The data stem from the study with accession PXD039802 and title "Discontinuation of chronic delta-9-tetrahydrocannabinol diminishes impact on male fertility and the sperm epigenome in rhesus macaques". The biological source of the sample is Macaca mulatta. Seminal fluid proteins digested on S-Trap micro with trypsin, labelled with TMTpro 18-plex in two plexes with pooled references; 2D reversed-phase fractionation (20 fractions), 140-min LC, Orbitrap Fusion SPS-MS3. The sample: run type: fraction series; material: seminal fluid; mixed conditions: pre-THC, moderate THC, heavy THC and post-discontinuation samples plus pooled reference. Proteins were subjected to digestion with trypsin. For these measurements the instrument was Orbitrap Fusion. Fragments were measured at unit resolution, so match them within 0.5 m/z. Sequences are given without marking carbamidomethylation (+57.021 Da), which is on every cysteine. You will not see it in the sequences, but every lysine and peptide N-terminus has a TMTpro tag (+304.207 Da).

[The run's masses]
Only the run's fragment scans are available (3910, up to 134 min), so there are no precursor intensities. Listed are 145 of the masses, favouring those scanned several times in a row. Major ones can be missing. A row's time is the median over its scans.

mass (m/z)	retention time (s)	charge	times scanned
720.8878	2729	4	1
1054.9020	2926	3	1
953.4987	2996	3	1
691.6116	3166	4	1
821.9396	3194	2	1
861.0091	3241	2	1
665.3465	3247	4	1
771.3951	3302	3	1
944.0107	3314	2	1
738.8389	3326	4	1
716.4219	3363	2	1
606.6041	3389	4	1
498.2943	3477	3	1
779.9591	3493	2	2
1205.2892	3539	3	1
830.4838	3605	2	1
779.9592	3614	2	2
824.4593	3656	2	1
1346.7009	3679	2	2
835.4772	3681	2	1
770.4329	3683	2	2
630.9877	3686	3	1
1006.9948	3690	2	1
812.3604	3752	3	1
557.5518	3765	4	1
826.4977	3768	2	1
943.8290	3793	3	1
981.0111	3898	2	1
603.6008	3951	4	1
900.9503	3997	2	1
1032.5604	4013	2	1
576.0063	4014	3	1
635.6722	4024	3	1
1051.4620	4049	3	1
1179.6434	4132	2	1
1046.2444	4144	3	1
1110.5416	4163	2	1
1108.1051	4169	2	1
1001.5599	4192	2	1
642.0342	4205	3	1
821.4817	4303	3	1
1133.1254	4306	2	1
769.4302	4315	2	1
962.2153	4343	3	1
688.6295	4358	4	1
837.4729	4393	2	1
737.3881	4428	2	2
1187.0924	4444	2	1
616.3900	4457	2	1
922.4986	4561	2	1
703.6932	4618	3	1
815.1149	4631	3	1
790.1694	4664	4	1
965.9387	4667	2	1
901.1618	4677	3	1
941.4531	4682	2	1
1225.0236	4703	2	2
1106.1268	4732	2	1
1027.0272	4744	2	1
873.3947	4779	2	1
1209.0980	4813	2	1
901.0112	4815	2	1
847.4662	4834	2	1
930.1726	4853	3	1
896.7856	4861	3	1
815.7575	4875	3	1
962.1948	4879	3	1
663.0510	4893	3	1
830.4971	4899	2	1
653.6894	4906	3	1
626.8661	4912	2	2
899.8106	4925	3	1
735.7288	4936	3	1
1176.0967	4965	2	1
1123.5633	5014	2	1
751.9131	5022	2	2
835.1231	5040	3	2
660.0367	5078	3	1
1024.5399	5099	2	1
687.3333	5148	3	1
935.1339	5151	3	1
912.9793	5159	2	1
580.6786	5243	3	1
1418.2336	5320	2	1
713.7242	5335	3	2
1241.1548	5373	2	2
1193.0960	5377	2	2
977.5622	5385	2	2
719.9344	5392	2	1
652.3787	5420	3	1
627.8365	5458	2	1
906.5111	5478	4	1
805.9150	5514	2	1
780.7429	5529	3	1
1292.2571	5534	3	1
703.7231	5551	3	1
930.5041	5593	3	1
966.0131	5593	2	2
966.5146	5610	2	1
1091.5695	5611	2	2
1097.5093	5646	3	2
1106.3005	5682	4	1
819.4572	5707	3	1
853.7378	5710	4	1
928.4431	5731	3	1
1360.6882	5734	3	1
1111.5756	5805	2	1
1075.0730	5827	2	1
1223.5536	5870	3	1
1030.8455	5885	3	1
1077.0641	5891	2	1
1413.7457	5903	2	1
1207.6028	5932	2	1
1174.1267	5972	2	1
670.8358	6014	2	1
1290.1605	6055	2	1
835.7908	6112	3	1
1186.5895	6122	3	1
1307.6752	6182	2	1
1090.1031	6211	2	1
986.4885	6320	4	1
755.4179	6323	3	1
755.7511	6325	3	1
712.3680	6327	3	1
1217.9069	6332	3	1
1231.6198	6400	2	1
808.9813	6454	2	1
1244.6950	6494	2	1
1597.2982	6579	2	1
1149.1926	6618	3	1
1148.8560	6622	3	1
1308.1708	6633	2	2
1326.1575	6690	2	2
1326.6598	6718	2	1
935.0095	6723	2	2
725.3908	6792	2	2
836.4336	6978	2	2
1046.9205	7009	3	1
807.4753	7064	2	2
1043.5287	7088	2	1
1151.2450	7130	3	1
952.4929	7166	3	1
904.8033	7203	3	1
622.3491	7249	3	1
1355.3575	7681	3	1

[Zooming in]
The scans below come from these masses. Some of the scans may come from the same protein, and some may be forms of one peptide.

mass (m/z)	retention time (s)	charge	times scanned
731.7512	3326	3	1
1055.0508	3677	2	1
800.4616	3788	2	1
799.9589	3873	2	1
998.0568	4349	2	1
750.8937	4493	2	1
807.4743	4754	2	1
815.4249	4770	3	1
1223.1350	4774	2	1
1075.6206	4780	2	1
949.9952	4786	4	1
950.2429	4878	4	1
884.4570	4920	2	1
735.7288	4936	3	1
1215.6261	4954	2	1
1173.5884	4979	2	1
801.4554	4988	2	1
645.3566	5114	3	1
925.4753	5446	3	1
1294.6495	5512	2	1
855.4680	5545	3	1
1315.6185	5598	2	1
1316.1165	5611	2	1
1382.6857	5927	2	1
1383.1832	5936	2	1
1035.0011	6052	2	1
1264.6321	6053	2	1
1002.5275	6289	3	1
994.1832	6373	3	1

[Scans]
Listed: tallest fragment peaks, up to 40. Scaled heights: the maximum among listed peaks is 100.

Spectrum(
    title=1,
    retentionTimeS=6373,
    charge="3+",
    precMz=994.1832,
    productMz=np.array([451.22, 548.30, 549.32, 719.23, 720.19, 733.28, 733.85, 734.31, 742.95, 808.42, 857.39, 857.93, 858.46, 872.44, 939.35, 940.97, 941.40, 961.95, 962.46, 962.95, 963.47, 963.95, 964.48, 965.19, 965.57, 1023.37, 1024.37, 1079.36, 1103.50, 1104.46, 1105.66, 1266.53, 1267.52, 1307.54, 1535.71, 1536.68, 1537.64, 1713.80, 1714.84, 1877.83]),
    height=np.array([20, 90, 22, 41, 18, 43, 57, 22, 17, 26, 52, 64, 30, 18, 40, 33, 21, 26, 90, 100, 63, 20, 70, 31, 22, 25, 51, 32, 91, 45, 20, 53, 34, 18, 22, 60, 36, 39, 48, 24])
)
Ranking:
- DPN(deam)TYFIVGTAMVYPEEAEPK (medium, 70%)
- DPNTYFIVGTAMVYPEEAEPK selected as M+1 (very low, 5%)
Fragment ions, taking the likeliest candidate: 451.22 -> y1+ | 548.30 -> y2+ | 1103.50 -> y7+ | 1266.53 -> y8+ | 733.28 -> b4+ | 742.95 -> b11++ | 808.42 -> b12++ | 1714.84 -> b13+ | 857.93 -> b13++ | 1877.83 -> b14+ | 939.35 -> b14++ | 733.85 -> b11-H2O++ | 549.32 -> y2+ iso1 | 1104.46 -> y7+ iso1 | 1267.52 -> y8+ iso1

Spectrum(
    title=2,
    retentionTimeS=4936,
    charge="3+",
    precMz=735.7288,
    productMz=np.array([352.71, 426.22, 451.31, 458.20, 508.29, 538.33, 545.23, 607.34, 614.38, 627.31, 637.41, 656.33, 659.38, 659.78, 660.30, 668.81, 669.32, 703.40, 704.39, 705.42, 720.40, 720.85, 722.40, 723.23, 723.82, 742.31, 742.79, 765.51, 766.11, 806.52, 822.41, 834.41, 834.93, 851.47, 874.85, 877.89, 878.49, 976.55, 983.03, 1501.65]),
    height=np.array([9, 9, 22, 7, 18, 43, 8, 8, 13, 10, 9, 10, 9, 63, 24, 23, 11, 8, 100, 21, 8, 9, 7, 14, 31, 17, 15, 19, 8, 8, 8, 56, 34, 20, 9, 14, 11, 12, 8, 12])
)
Ranking:
- DGFVQDEGTTFPVGK (high, 99%)
Fragment ions: 451.31 -> y1+ | 508.29 -> y2+ | 607.34 -> y3+ | 704.39 -> y4+ | 352.71 -> y4++ | 851.47 -> y5+ | 723.23 -> b4+ | 627.31 -> b9++ | 1501.65 -> b11+ | 877.89 -> b14++ | 426.22 -> y5++ or b5++ | 668.81 -> b10-H2O++ or y10-H2O++ | 742.31 -> y11++ or b11-H2O++ | 834.41 -> b5-NH3+ or y5-NH3+ | 705.42 -> y4+ iso1

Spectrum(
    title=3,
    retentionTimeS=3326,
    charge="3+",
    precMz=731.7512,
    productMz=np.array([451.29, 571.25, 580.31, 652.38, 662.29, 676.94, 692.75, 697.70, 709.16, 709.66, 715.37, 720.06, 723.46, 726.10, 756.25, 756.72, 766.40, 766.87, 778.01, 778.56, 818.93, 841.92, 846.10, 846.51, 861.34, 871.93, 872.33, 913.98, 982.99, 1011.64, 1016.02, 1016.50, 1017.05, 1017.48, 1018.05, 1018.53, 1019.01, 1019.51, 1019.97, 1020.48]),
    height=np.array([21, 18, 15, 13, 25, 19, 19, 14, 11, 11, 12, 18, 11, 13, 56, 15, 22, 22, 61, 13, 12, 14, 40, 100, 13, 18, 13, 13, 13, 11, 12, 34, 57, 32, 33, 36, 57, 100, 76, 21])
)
Ranking:
- QNDFGSVEEKK (fairly high, 90%)
Fragment ions: 451.29 -> y1+ | 766.40 -> y8++ | 662.29 -> b3+ | 726.10 -> p-H2O+++

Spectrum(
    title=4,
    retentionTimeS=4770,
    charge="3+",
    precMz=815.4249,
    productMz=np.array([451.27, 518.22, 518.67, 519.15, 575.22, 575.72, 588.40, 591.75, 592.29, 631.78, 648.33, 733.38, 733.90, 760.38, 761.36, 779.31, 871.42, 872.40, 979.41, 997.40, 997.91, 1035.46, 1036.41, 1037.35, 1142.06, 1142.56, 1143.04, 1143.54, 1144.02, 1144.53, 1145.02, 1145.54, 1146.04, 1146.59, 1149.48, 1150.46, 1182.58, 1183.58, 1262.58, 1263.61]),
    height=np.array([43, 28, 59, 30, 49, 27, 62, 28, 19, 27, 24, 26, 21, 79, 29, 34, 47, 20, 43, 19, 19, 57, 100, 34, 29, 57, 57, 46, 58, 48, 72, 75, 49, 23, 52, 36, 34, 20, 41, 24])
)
Ranking:
- GECQAEGILFFQGDHK (high, 99%)
Fragment ions: 451.27 -> y1+ | 588.40 -> y2+ | 760.38 -> y4+ | 1035.46 -> y6+ | 518.22 -> y6++ | 1182.58 -> y7+ | 591.75 -> y7++ | 648.33 -> y8++ | 733.38 -> y10++ | 779.31 -> b4+ | 979.41 -> b6+ | 1036.41 -> b7+ | 1149.48 -> b8+ | 575.22 -> b8++ | 1262.58 -> b9+ | 631.78 -> b9++ | 871.42 -> b13++ | 997.40 -> b15++ | 761.36 -> y4+ iso1 | 1037.35 -> b7+ iso1 | 1150.46 -> b8+ iso1 | 1183.58 -> y7+ iso1 | 1263.61 -> b9+ iso1

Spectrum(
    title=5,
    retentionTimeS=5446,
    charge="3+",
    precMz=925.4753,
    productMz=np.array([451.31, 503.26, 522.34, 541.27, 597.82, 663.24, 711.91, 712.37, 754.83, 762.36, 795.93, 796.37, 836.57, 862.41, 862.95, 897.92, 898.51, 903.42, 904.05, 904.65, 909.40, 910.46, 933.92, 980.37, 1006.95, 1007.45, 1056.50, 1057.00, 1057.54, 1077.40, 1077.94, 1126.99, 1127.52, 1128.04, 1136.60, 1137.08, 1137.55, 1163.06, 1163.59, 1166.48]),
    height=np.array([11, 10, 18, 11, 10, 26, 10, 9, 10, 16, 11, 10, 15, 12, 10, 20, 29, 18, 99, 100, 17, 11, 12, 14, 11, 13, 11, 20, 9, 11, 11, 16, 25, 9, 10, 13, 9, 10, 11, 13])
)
Ranking:
- EVGSPHGIILDSVDAAFVCPGSSR (fairly high, 90%)
Fragment ions: 503.26 -> y5+ | 663.24 -> y6+ | 762.36 -> y7+ | 909.40 -> y8+ | 980.37 -> y9+ | 1166.48 -> y11+ | 904.05 -> y17++ | 541.27 -> b8++ | 597.82 -> b9++ | 711.91 -> b11++ | 862.41 -> b14++ | 897.92 -> b15++ | 933.92 -> b16++ | 1007.45 -> b17++ | 1057.00 -> b18++ | 1137.08 -> b19++ | 795.93 -> b13-H2O++ | 1127.52 -> b19-H2O++ | 910.46 -> y8+ iso1

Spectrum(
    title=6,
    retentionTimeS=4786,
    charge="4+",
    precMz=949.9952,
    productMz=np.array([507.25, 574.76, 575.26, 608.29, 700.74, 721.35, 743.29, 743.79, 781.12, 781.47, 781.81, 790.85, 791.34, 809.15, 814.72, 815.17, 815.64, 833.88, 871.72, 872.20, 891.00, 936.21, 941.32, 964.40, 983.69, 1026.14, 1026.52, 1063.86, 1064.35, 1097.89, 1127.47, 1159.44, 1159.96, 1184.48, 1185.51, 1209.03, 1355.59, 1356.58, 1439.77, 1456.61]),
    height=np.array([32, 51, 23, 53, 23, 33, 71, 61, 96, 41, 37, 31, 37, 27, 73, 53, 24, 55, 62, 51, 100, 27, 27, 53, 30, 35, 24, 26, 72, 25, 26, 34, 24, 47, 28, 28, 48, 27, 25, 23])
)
Ranking:
- RPSCDIDKPPPNIELTGNGYNELTGQFR (high, 99%)
Fragment ions: 507.25 -> y4+ | 608.29 -> y5+ | 721.35 -> y6+ | 964.40 -> y8+ | 1127.47 -> y9+ | 1184.48 -> y10+ | 1355.59 -> y12+ | 1456.61 -> y13+ | 574.76 -> b7++ | 790.85 -> b8++ | 781.12 -> b15+++ | 814.72 -> b16+++ | 833.88 -> b17+++ | 871.72 -> b18+++ | 891.00 -> b19+++ | 1026.14 -> b22+++ | 1063.86 -> b23+++ | 1097.89 -> b24+++ | 1159.44 -> b26+++ | 1185.51 -> y10+ iso1 | 1356.58 -> y12+ iso1

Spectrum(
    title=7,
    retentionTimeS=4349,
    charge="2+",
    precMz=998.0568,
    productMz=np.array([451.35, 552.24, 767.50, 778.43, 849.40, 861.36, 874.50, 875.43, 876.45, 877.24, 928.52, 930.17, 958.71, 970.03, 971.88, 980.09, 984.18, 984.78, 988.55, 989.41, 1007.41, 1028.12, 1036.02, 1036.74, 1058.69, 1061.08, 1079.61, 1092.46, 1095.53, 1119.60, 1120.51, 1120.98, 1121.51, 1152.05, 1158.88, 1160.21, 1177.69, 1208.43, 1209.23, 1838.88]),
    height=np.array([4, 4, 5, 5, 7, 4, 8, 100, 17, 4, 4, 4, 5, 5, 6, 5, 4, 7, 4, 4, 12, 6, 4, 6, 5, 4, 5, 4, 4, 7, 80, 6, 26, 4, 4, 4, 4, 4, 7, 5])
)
Ranking:
- TEQWSALPPETK (high, 99%)
Fragment ions: 451.35 -> y1+ | 552.24 -> y2+ | 778.43 -> y4+ | 875.43 -> y5+ | 988.55 -> y6+ | 849.40 -> b4+ | 1007.41 -> b6+ | 1120.51 -> b7+ | 1092.46 -> a7+ | 876.45 -> y5+ iso1

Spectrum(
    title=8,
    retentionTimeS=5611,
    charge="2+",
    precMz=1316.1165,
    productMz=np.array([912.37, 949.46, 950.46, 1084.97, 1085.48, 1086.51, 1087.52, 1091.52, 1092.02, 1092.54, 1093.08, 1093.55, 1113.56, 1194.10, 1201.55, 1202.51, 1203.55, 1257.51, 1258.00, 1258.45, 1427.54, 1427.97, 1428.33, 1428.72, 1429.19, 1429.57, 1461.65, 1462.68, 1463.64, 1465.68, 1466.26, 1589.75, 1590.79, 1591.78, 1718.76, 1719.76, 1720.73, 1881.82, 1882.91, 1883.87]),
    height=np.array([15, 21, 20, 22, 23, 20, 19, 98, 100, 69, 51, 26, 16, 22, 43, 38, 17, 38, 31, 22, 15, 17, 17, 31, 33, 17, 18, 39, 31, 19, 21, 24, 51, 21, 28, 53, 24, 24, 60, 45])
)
Ranking:
- AACTQ(deam)LHDFLQEYGTQGCQV (low, 55%)
- AACTQLHDFLQ(deam)EYGTQGCQV (very low, 25%)
- AACTQLHDFLQEYGTQGCQV selected as M+1 (very low, 5%)
Fragment ions, taking the likeliest candidate: 912.37 -> y8+ | 1429.57 -> y12+ | 950.46 -> b6+ | 1087.52 -> b7+ | 1462.68 -> b10+ | 1590.79 -> b11+ | 1719.76 -> b12+ | 1882.91 -> b13+ | 1084.97 -> b16++ | 1113.56 -> b17++ | 1257.51 -> b19++ | 1463.64 -> b10+ iso1 | 1591.78 -> b11+ iso1 | 1720.73 -> b12+ iso1 | 1883.87 -> b13+ iso1

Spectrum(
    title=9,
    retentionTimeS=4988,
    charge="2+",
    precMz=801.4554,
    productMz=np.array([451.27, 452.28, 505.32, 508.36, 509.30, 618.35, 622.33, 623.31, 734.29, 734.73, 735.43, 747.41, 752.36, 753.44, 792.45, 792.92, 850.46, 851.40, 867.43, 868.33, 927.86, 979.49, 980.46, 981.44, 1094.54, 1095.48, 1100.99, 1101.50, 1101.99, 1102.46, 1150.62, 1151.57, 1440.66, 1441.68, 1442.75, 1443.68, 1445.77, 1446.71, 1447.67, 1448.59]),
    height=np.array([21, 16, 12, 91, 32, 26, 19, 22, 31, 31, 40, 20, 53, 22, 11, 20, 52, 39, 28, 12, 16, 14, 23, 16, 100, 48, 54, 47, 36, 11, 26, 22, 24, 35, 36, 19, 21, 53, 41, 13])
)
Ranking:
- FGLLDEDGK (high, 99%)
Fragment ions: 451.27 -> y1+ | 508.36 -> y2+ | 623.31 -> y3+ | 752.36 -> y4+ | 867.43 -> y5+ | 980.46 -> y6+ | 1150.62 -> y8+ | 452.28 -> b1+ | 622.33 -> b3+ | 735.43 -> b4+ | 850.46 -> b5+ | 979.49 -> b6+ | 1094.54 -> b7+ | 1151.57 -> b8+ | 792.45 -> p-H2O++ | 753.44 -> y4+ iso1 | 868.33 -> y5+ iso1 | 981.44 -> y6+ iso1 | 1095.48 -> b7+ iso1

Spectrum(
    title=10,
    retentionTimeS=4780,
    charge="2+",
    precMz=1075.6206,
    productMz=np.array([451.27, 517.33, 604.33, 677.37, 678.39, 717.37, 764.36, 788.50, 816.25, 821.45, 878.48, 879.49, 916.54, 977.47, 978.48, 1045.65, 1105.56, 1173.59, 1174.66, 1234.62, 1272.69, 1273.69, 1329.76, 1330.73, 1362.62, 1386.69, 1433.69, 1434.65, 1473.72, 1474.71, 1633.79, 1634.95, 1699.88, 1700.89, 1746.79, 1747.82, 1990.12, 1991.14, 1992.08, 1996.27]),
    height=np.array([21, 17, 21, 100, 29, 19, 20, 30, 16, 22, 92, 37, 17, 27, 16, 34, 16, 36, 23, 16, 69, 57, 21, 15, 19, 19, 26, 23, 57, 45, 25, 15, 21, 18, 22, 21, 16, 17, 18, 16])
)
Ranking:
- VLSLAQEQVGGSPEK (high, 99%)
Fragment ions: 451.27 -> y1+ | 677.37 -> y3+ | 764.36 -> y4+ | 821.45 -> y5+ | 878.48 -> y6+ | 977.47 -> y7+ | 1105.56 -> y8+ | 1234.62 -> y9+ | 1362.62 -> y10+ | 1433.69 -> y11+ | 1633.79 -> y13+ | 1746.79 -> y14+ | 517.33 -> b2+ | 604.33 -> b3+ | 788.50 -> b5+ | 916.54 -> b6+ | 1045.65 -> b7+ | 1173.59 -> b8+ | 1272.69 -> b9+ | 1329.76 -> b10+ | 1386.69 -> b11+ | 1473.72 -> b12+ | 1699.88 -> b14+ | 717.37 -> b4+ or y11++ | 678.39 -> y3+ iso1 | 879.49 -> y6+ iso1 | 978.48 -> y7+ iso1 | 1174.66 -> b8+ iso1 | 1273.69 -> b9+ iso1 | 1330.73 -> b10+ iso1 | 1434.65 -> y11+ iso1 | 1474.71 -> b12+ iso1 | 1634.95 -> y13+ iso1 | 1700.89 -> b14+ iso1 | 1747.82 -> y14+ iso1

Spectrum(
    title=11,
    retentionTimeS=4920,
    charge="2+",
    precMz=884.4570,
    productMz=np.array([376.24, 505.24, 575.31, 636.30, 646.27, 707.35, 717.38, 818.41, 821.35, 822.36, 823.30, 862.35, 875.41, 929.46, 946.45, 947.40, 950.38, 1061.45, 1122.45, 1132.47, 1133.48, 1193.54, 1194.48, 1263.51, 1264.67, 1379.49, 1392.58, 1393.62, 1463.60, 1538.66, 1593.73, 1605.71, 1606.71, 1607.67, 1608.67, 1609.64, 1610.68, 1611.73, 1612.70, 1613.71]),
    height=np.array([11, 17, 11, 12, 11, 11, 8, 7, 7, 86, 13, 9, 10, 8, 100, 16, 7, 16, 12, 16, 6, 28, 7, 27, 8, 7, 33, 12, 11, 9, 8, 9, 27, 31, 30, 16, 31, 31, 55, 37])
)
Ranking:
- AEMADQTAAWLTR (high, 99%)
Fragment ions: 575.31 -> y4+ | 646.27 -> y5+ | 717.38 -> y6+ | 818.41 -> y7+ | 946.45 -> y8+ | 1061.45 -> y9+ | 1132.47 -> y10+ | 1263.51 -> y11+ | 1392.58 -> y12+ | 376.24 -> b1+ | 505.24 -> b2+ | 636.30 -> b3+ | 707.35 -> b4+ | 822.36 -> b5+ | 950.38 -> b6+ | 1122.45 -> b8+ | 1193.54 -> b9+ | 1379.49 -> b10+ | 1593.73 -> b12+ | 929.46 -> y8-NH3+ | 875.41 -> p-H2O++ | 823.30 -> b5+ iso1 | 947.40 -> y8+ iso1 | 1133.48 -> y10+ iso1 | 1194.48 -> b9+ iso1 | 1264.67 -> y11+ iso1 | 1393.62 -> y12+ iso1

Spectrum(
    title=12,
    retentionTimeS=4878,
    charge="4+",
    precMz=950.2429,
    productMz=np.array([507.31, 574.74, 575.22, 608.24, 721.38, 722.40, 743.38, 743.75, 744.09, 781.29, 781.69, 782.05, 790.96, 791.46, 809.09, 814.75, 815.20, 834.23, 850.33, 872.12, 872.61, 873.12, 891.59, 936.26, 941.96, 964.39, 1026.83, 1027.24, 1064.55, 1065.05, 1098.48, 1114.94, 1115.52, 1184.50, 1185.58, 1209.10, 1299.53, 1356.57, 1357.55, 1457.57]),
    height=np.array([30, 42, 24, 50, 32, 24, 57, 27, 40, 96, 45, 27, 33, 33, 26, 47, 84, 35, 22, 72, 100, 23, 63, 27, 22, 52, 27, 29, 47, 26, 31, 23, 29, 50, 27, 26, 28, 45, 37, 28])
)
Against scan 6, the neutral mass is about 0.99 Da heavier. Shared peaks include that scan's b15+++, b16+++, b18+++, y4+, y5+, y6+, y8+ and y10+.
Ranking:
- RPSCDIDKPPPNIELTGN(deam)GYNELTGQFR (fairly high, 95%)
Fragment ions: 507.31 -> y4+ | 608.24 -> y5+ | 721.38 -> y6+ | 964.39 -> y8+ | 1184.50 -> y10+ | 1299.53 -> y11+ | 1356.57 -> y12+ | 1457.57 -> y13+ | 574.74 -> b7++ | 790.96 -> b8++ | 936.26 -> b11++ | 1114.94 -> b14++ | 743.38 -> b14+++ | 781.29 -> b15+++ | 814.75 -> b16+++ | 872.12 -> b18+++ | 1026.83 -> b22+++ | 1064.55 -> b23+++ | 850.33 -> y7+ or y15++ | 1185.58 -> y10+ iso1 | 1357.55 -> y12+ iso1

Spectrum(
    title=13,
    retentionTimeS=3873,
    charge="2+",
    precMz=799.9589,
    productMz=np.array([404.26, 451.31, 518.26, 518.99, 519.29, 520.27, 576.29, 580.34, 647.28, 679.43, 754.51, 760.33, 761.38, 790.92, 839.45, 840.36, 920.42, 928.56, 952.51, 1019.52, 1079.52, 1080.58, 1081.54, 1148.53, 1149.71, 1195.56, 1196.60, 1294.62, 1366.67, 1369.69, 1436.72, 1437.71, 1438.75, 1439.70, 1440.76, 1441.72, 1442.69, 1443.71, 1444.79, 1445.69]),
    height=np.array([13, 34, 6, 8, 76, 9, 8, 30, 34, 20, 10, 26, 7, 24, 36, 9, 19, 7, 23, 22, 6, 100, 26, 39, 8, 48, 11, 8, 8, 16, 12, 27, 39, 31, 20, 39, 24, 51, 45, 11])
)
Ranking:
- VDGALCVEK (high, 99%)
Fragment ions: 451.31 -> y1+ | 580.34 -> y2+ | 679.43 -> y3+ | 839.45 -> y4+ | 952.51 -> y5+ | 1080.58 -> y7+ | 1195.56 -> y8+ | 404.26 -> b1+ | 519.29 -> b2+ | 576.29 -> b3+ | 647.28 -> b4+ | 760.33 -> b5+ | 920.42 -> b6+ | 1019.52 -> b7+ | 1148.53 -> b8+ | 790.92 -> p-H2O++ | 520.27 -> b2+ iso1 | 761.38 -> b5+ iso1 | 840.36 -> y4+ iso1 | 1081.54 -> y7+ iso1 | 1149.71 -> b8+ iso1 | 1196.60 -> y8+ iso1

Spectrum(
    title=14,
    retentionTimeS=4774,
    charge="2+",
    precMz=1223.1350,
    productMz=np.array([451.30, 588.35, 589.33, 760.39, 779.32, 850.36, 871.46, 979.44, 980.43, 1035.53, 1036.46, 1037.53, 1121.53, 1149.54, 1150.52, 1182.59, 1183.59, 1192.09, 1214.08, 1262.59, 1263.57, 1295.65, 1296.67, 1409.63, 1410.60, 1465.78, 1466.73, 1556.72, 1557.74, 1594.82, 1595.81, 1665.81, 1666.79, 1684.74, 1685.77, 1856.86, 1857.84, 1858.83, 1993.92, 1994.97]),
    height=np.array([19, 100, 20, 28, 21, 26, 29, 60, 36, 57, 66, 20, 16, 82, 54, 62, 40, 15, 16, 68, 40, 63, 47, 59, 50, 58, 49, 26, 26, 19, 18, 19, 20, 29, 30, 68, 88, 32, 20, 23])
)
Ranking:
- GECQAEGILFFQGDHK selected as M+1 (high, 99%)
Fragment ions: 451.30 -> y1+ | 588.35 -> y2+ | 760.39 -> y4+ | 1035.53 -> y6+ | 1182.59 -> y7+ | 1295.65 -> y8+ | 1465.78 -> y10+ | 1594.82 -> y11+ | 1665.81 -> y12+ | 779.32 -> b4+ | 850.36 -> b5+ | 979.44 -> b6+ | 1036.46 -> b7+ | 1149.54 -> b8+ | 1262.59 -> b9+ | 1409.63 -> b10+ | 1556.72 -> b11+ | 1684.74 -> b12+ | 1856.86 -> b14+ | 1993.92 -> b15+ | 871.46 -> y5-NH3+ | 1121.53 -> a8+ | 589.33 -> y2+ iso1 | 980.43 -> b6+ iso1 | 1037.53 -> b7+ iso1 | 1150.52 -> b8+ iso1 | 1183.59 -> y7+ iso1 | 1263.57 -> b9+ iso1 | 1296.67 -> y8+ iso1 | 1410.60 -> b10+ iso1 | 1466.73 -> y10+ iso1 | 1557.74 -> b11+ iso1 | 1595.81 -> y11+ iso1 | 1685.77 -> b12+ iso1 | 1857.84 -> b14+ iso1 | 1994.97 -> b15+ iso1

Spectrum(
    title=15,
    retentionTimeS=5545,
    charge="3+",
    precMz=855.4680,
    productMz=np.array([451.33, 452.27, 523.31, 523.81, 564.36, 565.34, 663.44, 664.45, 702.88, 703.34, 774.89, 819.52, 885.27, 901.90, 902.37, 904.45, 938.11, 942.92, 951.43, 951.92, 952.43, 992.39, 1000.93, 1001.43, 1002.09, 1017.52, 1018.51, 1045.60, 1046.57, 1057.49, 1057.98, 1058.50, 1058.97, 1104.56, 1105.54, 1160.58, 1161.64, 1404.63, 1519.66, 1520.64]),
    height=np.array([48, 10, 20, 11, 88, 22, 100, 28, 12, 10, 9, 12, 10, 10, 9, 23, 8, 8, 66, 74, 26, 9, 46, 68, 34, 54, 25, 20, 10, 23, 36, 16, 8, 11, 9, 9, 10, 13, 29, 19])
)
Ranking:
- WGQEVISGNEDPEGVVLK (high, 99%)
Fragment ions: 451.33 -> y1+ | 564.36 -> y2+ | 663.44 -> y3+ | 819.52 -> y5+ | 1045.60 -> y7+ | 523.31 -> y7++ | 1160.58 -> y8+ | 774.89 -> y12++ | 904.45 -> b5+ | 1017.52 -> b6+ | 1104.56 -> b7+ | 1161.64 -> b8+ | 1404.63 -> b10+ | 703.34 -> b10++ | 1519.66 -> b11+ | 901.90 -> b14++ | 951.92 -> b15++ | 1001.43 -> b16++ | 1057.98 -> b17++ | 942.92 -> b15-H2O++ or b15-NH3++ | 452.27 -> y1+ iso1 | 565.34 -> y2+ iso1 | 664.45 -> y3+ iso1 | 1018.51 -> b6+ iso1 | 1046.57 -> y7+ iso1 | 1105.54 -> b7+ iso1 | 1520.64 -> b11+ iso1

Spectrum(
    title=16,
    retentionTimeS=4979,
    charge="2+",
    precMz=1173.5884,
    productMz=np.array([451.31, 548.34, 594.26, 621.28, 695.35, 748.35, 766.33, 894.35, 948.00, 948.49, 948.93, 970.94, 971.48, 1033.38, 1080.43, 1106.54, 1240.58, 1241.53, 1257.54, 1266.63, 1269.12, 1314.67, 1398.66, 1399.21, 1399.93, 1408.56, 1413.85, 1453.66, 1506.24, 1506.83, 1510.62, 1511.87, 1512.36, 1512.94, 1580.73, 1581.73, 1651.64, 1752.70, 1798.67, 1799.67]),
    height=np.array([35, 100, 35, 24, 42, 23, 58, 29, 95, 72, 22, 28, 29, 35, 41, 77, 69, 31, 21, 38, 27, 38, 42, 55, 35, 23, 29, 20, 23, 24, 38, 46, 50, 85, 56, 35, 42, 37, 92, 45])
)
Ranking:
- SSDGDGAWCPAGSVFPK (high, 99%)
Fragment ions: 451.31 -> y1+ | 548.34 -> y2+ | 695.35 -> y3+ | 1106.54 -> y8+ | 1266.63 -> y9+ | 1580.73 -> y12+ | 1752.70 -> y14+ | 594.26 -> b3+ | 766.33 -> b5+ | 894.35 -> b7+ | 1080.43 -> b8+ | 1240.58 -> b9+ | 1408.56 -> b11+ | 1651.64 -> b14+ | 1798.67 -> b15+ | 1506.83 -> y11-NH3+ | 748.35 -> b5-H2O+ | 1241.53 -> b9+ iso1 | 1581.73 -> y12+ iso1 | 1799.67 -> b15+ iso1

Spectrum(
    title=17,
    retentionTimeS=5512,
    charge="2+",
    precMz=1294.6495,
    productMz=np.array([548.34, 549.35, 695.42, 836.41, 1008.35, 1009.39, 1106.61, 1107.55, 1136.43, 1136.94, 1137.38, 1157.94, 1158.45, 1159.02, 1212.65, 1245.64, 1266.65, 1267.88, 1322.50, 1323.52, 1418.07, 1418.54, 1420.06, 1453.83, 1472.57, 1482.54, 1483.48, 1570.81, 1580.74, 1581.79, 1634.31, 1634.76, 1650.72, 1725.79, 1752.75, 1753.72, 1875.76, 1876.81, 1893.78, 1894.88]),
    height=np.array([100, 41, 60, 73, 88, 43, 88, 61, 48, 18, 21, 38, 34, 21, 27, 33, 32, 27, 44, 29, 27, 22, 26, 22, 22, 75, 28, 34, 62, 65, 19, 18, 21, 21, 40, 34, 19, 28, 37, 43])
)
Relative to scan 16, this peptide measures about 242.12 Da heavier. Shared peaks include scan 16's y2+, y3+, y8+, y9+, y12+ and y14+. Shifted by that mass: scan 16's b3+ to 836.41 (b5+ here), b5+ to 1008.35 (b7+ here), b7+ to 1136.43 (b9+ here), b8+ to 1322.50 (b10+ here), b9+ to 1482.54 (b11+ here).
Ranking:
- LESSDGDGAWCPAGSVFPK (high, 99%)
Fragment ions: 548.34 -> y2+ | 695.42 -> y3+ | 1106.61 -> y8+ | 1266.65 -> y9+ | 1580.74 -> y12+ | 1752.75 -> y14+ | 836.41 -> b5+ | 1008.35 -> b7+ | 1136.43 -> b9+ | 1322.50 -> b10+ | 1482.54 -> b11+ | 1650.72 -> b13+ | 1893.78 -> b16+ | 1875.76 -> b16-H2O+ | 1876.81 -> b16-NH3+ | 549.35 -> y2+ iso1 | 1009.39 -> b7+ iso1 | 1107.55 -> y8+ iso1 | 1323.52 -> b10+ iso1 | 1483.48 -> b11+ iso1 | 1581.79 -> y12+ iso1 | 1753.72 -> y14+ iso1 | 1894.88 -> b16+ iso1

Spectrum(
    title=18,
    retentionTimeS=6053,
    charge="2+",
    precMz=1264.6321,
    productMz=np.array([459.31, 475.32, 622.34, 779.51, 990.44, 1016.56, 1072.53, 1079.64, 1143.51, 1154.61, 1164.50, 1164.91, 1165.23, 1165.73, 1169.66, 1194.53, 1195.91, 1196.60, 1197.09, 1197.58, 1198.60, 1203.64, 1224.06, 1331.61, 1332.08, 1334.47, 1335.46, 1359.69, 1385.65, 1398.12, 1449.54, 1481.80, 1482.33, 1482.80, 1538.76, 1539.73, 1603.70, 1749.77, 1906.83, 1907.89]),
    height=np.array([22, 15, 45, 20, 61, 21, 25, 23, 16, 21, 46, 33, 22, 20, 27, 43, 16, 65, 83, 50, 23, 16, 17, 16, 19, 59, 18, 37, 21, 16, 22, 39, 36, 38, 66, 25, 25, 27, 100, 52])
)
Ranking:
- LGFPGGFVDTQDSSLEDGLNR (fairly high, 90%)
Fragment ions: 459.31 -> y4+ | 990.44 -> y9+ | 1334.47 -> y12+ | 1449.54 -> y13+ | 1906.83 -> y18+ | 475.32 -> b2+ | 622.34 -> b3+ | 1079.64 -> b8+ | 1194.53 -> b9+ | 1538.76 -> b12+ | 1335.46 -> y12+ iso1 | 1539.73 -> b12+ iso1 | 1907.89 -> y18+ iso1

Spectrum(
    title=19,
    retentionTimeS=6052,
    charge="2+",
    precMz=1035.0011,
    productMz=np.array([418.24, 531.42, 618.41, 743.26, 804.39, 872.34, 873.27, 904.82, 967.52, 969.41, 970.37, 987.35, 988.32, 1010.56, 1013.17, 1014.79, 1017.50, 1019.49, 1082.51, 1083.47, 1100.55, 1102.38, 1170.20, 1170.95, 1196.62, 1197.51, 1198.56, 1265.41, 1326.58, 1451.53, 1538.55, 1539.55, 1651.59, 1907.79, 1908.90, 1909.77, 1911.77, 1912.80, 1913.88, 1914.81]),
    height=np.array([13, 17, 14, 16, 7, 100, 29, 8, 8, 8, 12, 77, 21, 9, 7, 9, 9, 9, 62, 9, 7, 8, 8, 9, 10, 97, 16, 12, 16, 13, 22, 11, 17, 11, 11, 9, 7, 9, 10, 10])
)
Ranking: no peptide assigned

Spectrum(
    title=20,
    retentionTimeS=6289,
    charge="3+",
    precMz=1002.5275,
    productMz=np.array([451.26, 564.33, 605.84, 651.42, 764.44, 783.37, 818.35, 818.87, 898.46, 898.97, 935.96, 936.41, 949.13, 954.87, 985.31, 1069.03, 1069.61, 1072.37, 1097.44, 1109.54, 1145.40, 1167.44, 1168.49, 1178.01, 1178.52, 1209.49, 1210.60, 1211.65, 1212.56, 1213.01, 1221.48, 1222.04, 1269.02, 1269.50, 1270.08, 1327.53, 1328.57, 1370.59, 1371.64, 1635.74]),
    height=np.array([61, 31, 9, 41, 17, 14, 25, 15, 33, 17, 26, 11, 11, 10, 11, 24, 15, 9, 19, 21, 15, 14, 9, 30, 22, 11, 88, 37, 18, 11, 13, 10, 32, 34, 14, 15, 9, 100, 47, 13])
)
Ranking:
- ETTFNSLLCPSGGEVSEELSLK (fairly high, 90%)
Fragment ions: 451.26 -> y1+ | 564.33 -> y2+ | 651.42 -> y3+ | 764.44 -> y4+ | 1109.54 -> y7+ | 1635.74 -> y13+ | 818.35 -> y13++ | 898.46 -> y14++ | 954.87 -> y15++ | 783.37 -> b4+ | 1097.44 -> b7+ | 1210.60 -> b8+ | 605.84 -> b8++ | 1370.59 -> b9+ | 949.13 -> b15++ | 1178.01 -> b19++ | 1221.48 -> b20++ | 1269.02 -> b21-H2O++ | 1069.61 -> a7+ | 1213.01 -> b20-H2O++ or b20-NH3++ | 1211.65 -> b8+ iso1 | 1371.64 -> b9+ iso1

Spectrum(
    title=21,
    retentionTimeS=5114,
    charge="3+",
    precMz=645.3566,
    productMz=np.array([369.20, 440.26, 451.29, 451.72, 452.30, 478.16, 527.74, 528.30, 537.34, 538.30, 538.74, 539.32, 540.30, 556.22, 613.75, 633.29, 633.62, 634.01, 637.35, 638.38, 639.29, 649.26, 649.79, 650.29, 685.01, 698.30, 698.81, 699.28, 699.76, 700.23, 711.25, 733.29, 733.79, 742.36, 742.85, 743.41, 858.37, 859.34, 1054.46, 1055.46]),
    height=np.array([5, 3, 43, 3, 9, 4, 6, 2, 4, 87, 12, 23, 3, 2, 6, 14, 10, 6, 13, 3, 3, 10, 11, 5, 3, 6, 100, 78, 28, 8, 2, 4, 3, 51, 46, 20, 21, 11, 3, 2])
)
Ranking:
- GSFDFPVGDAVSK (high, 99%)
Fragment ions: 451.29 -> y1+ | 538.30 -> y2+ | 637.35 -> y3+ | 538.74 -> y8++ | 711.25 -> b4+ | 858.37 -> b5+ | 478.16 -> b6++ | 1054.46 -> b7+ | 527.74 -> b7++ | 556.22 -> b8++ | 613.75 -> b9++ | 649.79 -> b10++ | 698.81 -> b11++ | 742.36 -> b12++ | 733.29 -> b12-H2O++ | 638.38 -> y3+ iso1 | 859.34 -> b5+ iso1 | 1055.46 -> b7+ iso1

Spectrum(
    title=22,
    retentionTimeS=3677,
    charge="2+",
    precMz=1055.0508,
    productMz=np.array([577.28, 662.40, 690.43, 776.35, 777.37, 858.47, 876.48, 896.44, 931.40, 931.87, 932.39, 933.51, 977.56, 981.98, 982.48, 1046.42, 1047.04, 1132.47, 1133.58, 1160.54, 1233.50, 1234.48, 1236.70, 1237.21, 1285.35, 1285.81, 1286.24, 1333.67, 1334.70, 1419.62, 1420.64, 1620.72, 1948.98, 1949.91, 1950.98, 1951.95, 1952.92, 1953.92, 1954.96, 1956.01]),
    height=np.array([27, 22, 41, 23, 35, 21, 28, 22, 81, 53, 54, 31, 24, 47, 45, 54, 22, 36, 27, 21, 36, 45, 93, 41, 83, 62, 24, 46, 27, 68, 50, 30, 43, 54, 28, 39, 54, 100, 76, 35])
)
Ranking:
- GQSISVTSIRPCAAETQ (high, 99%)
Fragment ions: 776.35 -> y7+ | 932.39 -> y8+ | 1132.47 -> y10+ | 1233.50 -> y11+ | 1419.62 -> y13+ | 577.28 -> b3+ | 690.43 -> b4+ | 777.37 -> b5+ | 876.48 -> b6+ | 977.56 -> b7+ | 1333.67 -> b10+ | 931.40 -> b15++ | 981.98 -> b16++ | 858.47 -> b6-H2O+ | 1160.54 -> b9-NH3+ | 662.40 -> a4+ | 933.51 -> y8+ iso1 | 1133.58 -> y10+ iso1 | 1334.70 -> b10+ iso1 | 1420.64 -> y13+ iso1

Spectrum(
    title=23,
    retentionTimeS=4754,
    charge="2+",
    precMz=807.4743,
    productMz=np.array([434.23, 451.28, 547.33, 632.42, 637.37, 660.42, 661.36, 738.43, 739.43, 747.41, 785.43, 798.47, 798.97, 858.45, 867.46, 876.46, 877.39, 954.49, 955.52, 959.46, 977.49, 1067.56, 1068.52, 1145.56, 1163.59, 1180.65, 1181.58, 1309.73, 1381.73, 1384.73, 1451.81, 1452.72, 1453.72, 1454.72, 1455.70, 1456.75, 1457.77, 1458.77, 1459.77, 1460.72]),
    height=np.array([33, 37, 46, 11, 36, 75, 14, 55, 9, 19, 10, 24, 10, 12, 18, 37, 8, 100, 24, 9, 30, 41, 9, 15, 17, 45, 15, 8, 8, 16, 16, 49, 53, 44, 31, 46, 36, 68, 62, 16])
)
Ranking:
- ELISETWK (high, 99%)
Fragment ions: 451.28 -> y1+ | 637.37 -> y2+ | 738.43 -> y3+ | 867.46 -> y4+ | 954.49 -> y5+ | 1067.56 -> y6+ | 1180.65 -> y7+ | 434.23 -> b1+ | 547.33 -> b2+ | 660.42 -> b3+ | 747.41 -> b4+ | 876.46 -> b5+ | 977.49 -> b6+ | 1163.59 -> b7+ | 858.45 -> b5-H2O+ | 959.46 -> b6-H2O+ | 1145.56 -> b7-H2O+ | 632.42 -> a3+ | 798.47 -> p-H2O++ | 661.36 -> b3+ iso1 | 739.43 -> y3+ iso1 | 877.39 -> b5+ iso1 | 955.52 -> y5+ iso1 | 1068.52 -> y6+ iso1 | 1181.58 -> y7+ iso1

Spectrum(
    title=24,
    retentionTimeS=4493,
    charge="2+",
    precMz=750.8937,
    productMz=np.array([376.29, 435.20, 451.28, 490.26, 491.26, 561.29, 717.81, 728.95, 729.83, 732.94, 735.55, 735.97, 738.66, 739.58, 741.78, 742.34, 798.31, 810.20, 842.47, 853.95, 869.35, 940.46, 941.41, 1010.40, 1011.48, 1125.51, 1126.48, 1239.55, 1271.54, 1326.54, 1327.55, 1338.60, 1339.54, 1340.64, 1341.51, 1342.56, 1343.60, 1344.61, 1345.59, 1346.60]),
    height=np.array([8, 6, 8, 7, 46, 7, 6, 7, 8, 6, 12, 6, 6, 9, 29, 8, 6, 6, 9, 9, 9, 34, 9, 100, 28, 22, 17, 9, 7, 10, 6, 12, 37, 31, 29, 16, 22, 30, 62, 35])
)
Ranking:
- ADGSYAAWLSR (high, 99%)
Fragment ions: 561.29 -> y4+ | 1010.40 -> y9+ | 1125.51 -> y10+ | 376.29 -> b1+ | 491.26 -> b2+ | 798.31 -> b5+ | 869.35 -> b6+ | 940.46 -> b7+ | 1239.55 -> b9+ | 1326.54 -> b10+ | 741.78 -> p-H2O++ | 941.41 -> b7+ iso1 | 1011.48 -> y9+ iso1 | 1327.55 -> b10+ iso1

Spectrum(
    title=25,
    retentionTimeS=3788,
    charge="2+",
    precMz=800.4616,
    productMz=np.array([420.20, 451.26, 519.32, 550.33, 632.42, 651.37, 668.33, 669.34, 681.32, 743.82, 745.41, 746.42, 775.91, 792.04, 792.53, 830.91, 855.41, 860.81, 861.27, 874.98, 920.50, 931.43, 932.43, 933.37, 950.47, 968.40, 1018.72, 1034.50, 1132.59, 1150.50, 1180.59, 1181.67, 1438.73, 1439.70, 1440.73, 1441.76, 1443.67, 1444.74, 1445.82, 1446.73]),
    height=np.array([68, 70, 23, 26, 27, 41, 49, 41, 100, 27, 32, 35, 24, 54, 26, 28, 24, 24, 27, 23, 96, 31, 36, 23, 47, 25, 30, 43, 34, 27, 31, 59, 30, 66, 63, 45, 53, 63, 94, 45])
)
Ranking: no peptide assigned

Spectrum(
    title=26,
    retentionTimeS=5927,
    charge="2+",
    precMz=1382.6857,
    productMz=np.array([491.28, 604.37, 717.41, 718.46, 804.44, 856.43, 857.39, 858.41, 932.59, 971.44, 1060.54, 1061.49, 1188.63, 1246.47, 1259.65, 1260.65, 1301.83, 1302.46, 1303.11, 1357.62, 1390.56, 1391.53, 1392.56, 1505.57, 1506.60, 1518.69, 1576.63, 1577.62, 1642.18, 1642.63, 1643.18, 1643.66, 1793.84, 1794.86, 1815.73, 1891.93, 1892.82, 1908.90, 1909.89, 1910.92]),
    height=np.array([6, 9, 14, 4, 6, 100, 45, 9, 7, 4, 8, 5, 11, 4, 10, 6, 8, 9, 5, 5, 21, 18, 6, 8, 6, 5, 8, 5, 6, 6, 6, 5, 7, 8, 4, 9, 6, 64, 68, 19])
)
Ranking:
- WLLSQQQADGSFQDPCPVLDR (high, 99%)
Fragment ions: 856.43 -> y7+ | 971.44 -> y8+ | 1246.47 -> y10+ | 1390.56 -> y12+ | 1505.57 -> y13+ | 1576.63 -> y14+ | 491.28 -> b1+ | 604.37 -> b2+ | 717.41 -> b3+ | 804.44 -> b4+ | 932.59 -> b5+ | 1060.54 -> b6+ | 1188.63 -> b7+ | 1259.65 -> b8+ | 1518.69 -> b11+ | 1793.84 -> b13+ | 1908.90 -> b14+ | 1815.73 -> y16-NH3+ | 1357.62 -> b9-NH3+ | 1891.93 -> b14-NH3+ | 718.46 -> b3+ iso1 | 857.39 -> y7+ iso1 | 1061.49 -> b6+ iso1 | 1260.65 -> b8+ iso1 | 1391.53 -> y12+ iso1 | 1506.60 -> y13+ iso1 | 1577.62 -> y14+ iso1 | 1794.86 -> b13+ iso1 | 1892.82 -> b14-NH3+ iso1 | 1909.89 -> b14+ iso1

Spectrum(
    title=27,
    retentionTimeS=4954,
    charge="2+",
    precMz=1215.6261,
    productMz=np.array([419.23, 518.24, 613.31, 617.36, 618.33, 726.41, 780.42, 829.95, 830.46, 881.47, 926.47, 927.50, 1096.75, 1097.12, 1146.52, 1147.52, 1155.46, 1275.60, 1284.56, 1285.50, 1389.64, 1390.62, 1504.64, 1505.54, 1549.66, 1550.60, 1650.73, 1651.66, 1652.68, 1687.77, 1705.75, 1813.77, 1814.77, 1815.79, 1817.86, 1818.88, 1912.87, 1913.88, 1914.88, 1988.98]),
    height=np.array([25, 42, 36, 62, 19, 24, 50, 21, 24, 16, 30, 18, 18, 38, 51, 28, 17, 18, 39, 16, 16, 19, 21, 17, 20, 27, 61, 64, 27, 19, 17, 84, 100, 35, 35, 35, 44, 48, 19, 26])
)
Ranking:
- NVVYTCNEGYSLIGNPVAR (high, 99%)
Fragment ions: 613.31 -> y6+ | 726.41 -> y7+ | 926.47 -> y9+ | 1146.52 -> y11+ | 1275.60 -> y12+ | 1389.64 -> y13+ | 1549.66 -> y14+ | 1650.73 -> y15+ | 1813.77 -> y16+ | 1912.87 -> y17+ | 419.23 -> b1+ | 518.24 -> b2+ | 617.36 -> b3+ | 780.42 -> b4+ | 881.47 -> b5+ | 1155.46 -> b7+ | 1284.56 -> b8+ | 1504.64 -> b10+ | 1817.86 -> b13+ | 1988.98 -> b15+ | 1687.77 -> b12-NH3+ | 618.33 -> b3+ iso1 | 927.50 -> y9+ iso1 | 1147.52 -> y11+ iso1 | 1285.50 -> b8+ iso1 | 1505.54 -> b10+ iso1 | 1651.66 -> y15+ iso1 | 1814.77 -> y16+ iso1 | 1818.88 -> b13+ iso1 | 1913.88 -> y17+ iso1

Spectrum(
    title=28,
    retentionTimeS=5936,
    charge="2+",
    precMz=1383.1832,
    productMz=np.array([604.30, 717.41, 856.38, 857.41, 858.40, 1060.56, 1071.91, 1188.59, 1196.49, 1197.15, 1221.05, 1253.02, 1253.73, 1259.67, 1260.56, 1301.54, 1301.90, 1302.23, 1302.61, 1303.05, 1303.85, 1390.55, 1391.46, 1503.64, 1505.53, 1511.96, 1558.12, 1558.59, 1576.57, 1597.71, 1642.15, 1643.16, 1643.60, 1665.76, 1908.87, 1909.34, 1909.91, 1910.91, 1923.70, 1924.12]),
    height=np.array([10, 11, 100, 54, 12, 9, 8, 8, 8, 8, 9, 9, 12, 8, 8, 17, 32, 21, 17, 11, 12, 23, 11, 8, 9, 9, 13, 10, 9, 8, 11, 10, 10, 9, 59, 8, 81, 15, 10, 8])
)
Ranking:
- WLLSQQQADGSFQDPCPVLDR selected as M+1 (medium, 75%)
- WLLSQQQ(deam)ADGSFQDPCPVLDR (very low, 10%)
Fragment ions, taking the likeliest candidate: 856.38 -> y7+ | 1390.55 -> y12+ | 1505.53 -> y13+ | 1576.57 -> y14+ | 604.30 -> b2+ | 717.41 -> b3+ | 1060.56 -> b6+ | 1188.59 -> b7+ | 1259.67 -> b8+ | 1665.76 -> b12+ | 1908.87 -> b14+ | 1558.59 -> y14-H2O+ | 1071.91 -> y19-H2O++ | 857.41 -> y7+ iso1 | 1260.56 -> b8+ iso1 | 1391.46 -> y12+ iso1

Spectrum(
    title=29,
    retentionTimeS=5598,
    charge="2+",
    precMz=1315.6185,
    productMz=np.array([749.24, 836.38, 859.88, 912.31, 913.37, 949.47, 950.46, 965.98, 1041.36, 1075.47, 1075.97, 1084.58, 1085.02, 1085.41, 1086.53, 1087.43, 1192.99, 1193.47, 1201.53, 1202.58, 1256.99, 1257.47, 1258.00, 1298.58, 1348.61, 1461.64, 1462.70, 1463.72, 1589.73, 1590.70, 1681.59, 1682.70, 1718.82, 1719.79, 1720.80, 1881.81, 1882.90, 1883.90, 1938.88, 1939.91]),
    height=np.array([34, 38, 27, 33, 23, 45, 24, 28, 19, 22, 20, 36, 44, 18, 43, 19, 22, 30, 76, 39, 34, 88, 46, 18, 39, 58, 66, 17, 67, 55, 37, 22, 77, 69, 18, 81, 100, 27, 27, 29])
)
Ranking:
- AACTQLHDFLQEYGTQGCQV (high, 99%)
Fragment ions: 749.24 -> y7+ | 912.31 -> y8+ | 1041.36 -> y9+ | 1681.59 -> y14+ | 836.38 -> b5+ | 949.47 -> b6+ | 1086.53 -> b7+ | 1201.53 -> b8+ | 1348.61 -> b9+ | 1461.64 -> b10+ | 1589.73 -> b11+ | 1718.82 -> b12+ | 859.88 -> b12++ | 1881.81 -> b13+ | 1938.88 -> b14+ | 1084.58 -> b16++ | 1192.99 -> b18++ | 1256.99 -> b19++ | 1075.47 -> b16-H2O++ | 913.37 -> y8+ iso1 | 950.46 -> b6+ iso1 | 1087.43 -> b7+ iso1 | 1202.58 -> b8+ iso1 | 1462.70 -> b10+ iso1 | 1590.70 -> b11+ iso1 | 1682.70 -> y14+ iso1 | 1719.79 -> b12+ iso1 | 1882.90 -> b13+ iso1 | 1939.91 -> b14+ iso1

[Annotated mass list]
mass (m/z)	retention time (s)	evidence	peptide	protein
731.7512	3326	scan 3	QNDFGSVEEKK	Complement component C7 (A0A1D5Q0A8)
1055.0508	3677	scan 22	GQSISVTSIRPCAAETQ	Complement component C7 (A0A1D5Q0A8)
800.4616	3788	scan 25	no label	-
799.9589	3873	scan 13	VDGALCVEK	Hemopexin (G7NE15)
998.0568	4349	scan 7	TEQWSALPPETK	C4B
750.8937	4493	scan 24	ADGSYAAWLSR	C4B
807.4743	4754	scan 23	ELISETWK	Hemopexin (G7NE15)
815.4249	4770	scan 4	GECQAEGILFFQGDHK	Hemopexin (G7NE15)
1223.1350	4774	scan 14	GECQAEGILFFQGDHK selected as M+1	Hemopexin (G7NE15)
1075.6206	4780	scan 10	VLSLAQEQVGGSPEK	C4B
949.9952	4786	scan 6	RPSCDIDKPPPNIELTGNGYNELTGQFR	Complement component C7 (A0A1D5Q0A8)
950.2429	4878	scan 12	RPSCDIDKPPPNIELTGN(deam)GYNELTGQFR	Complement component C7 (A0A1D5Q0A8)
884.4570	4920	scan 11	AEMADQTAAWLTR	C4B
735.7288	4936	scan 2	DGFVQDEGTTFPVGK	Complement component C7 (A0A1D5Q0A8)
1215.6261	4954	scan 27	NVVYTCNEGYSLIGNPVAR	Complement component C7 (A0A1D5Q0A8)
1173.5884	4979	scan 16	SSDGDGAWCPAGSVFPK	DDR1
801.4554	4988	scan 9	FGLLDEDGK	C4B
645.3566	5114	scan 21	GSFDFPVGDAVSK	C4B
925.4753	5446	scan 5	EVGSPHGIILDSVDAAFVCPGSSR	Hemopexin (G7NE15)
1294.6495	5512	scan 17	LESSDGDGAWCPAGSVFPK	DDR1
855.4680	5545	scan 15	WGQEVISGNEDPEGVVLK	DDR1
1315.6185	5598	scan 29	AACTQLHDFLQEYGTQGCQV	a variant or close relative of C4B
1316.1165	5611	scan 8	AACTQ(deam)LHDFLQEYGTQGCQV (modification uncertain)	a variant or close relative of C4B
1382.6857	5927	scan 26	WLLSQQQADGSFQDPCPVLDR	a variant or close relative of C4B
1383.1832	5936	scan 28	WLLSQQQADGSFQDPCPVLDR selected as M+1 (modification uncertain)	a variant or close relative of C4B
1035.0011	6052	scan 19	no label	-
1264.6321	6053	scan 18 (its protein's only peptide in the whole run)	LGFPGGFVDTQDSSLEDGLNR	U8 snoRNA-decapping enzyme (A0A8J8YGU8) (rests on one peptide)
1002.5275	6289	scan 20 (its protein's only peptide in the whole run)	ETTFNSLLCPSGGEVSEELSLK	A2M (rests on one peptide)
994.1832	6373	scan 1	DPN(deam)TYFIVGTAMVYPEEAEPK (uncertain)	DDB1, if the peptide is right

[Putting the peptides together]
- Scans 2, 3, 6, 12, 22 and 27: 5 peptides of Complement component C7 (C7, A0A1D5Q0A8). These scans cover residues 137-164, 338-348, 591-624 and 839-855 of its 855 residues.
- Scans 4, 5, 13, 14 and 23: 4 peptides of Hemopexin (EGK_06541, G7NE15). These scans cover residues 84-91, 152-167, 348-371 and 403-411 of its 462 residues.
- Scans 7, 8, 9, 10, 11, 21, 24, 26, 28 and 29: 8 peptides of Complement C4-B preproprotein (C4B, H9YW54) or of its close relatives.
- Scans 15, 16 and 17: 3 peptides of Epithelial discoidin domain-containing receptor 1 (DDR1, F7BW77). These scans cover residues 90-108 and 162-179 of its 939 residues.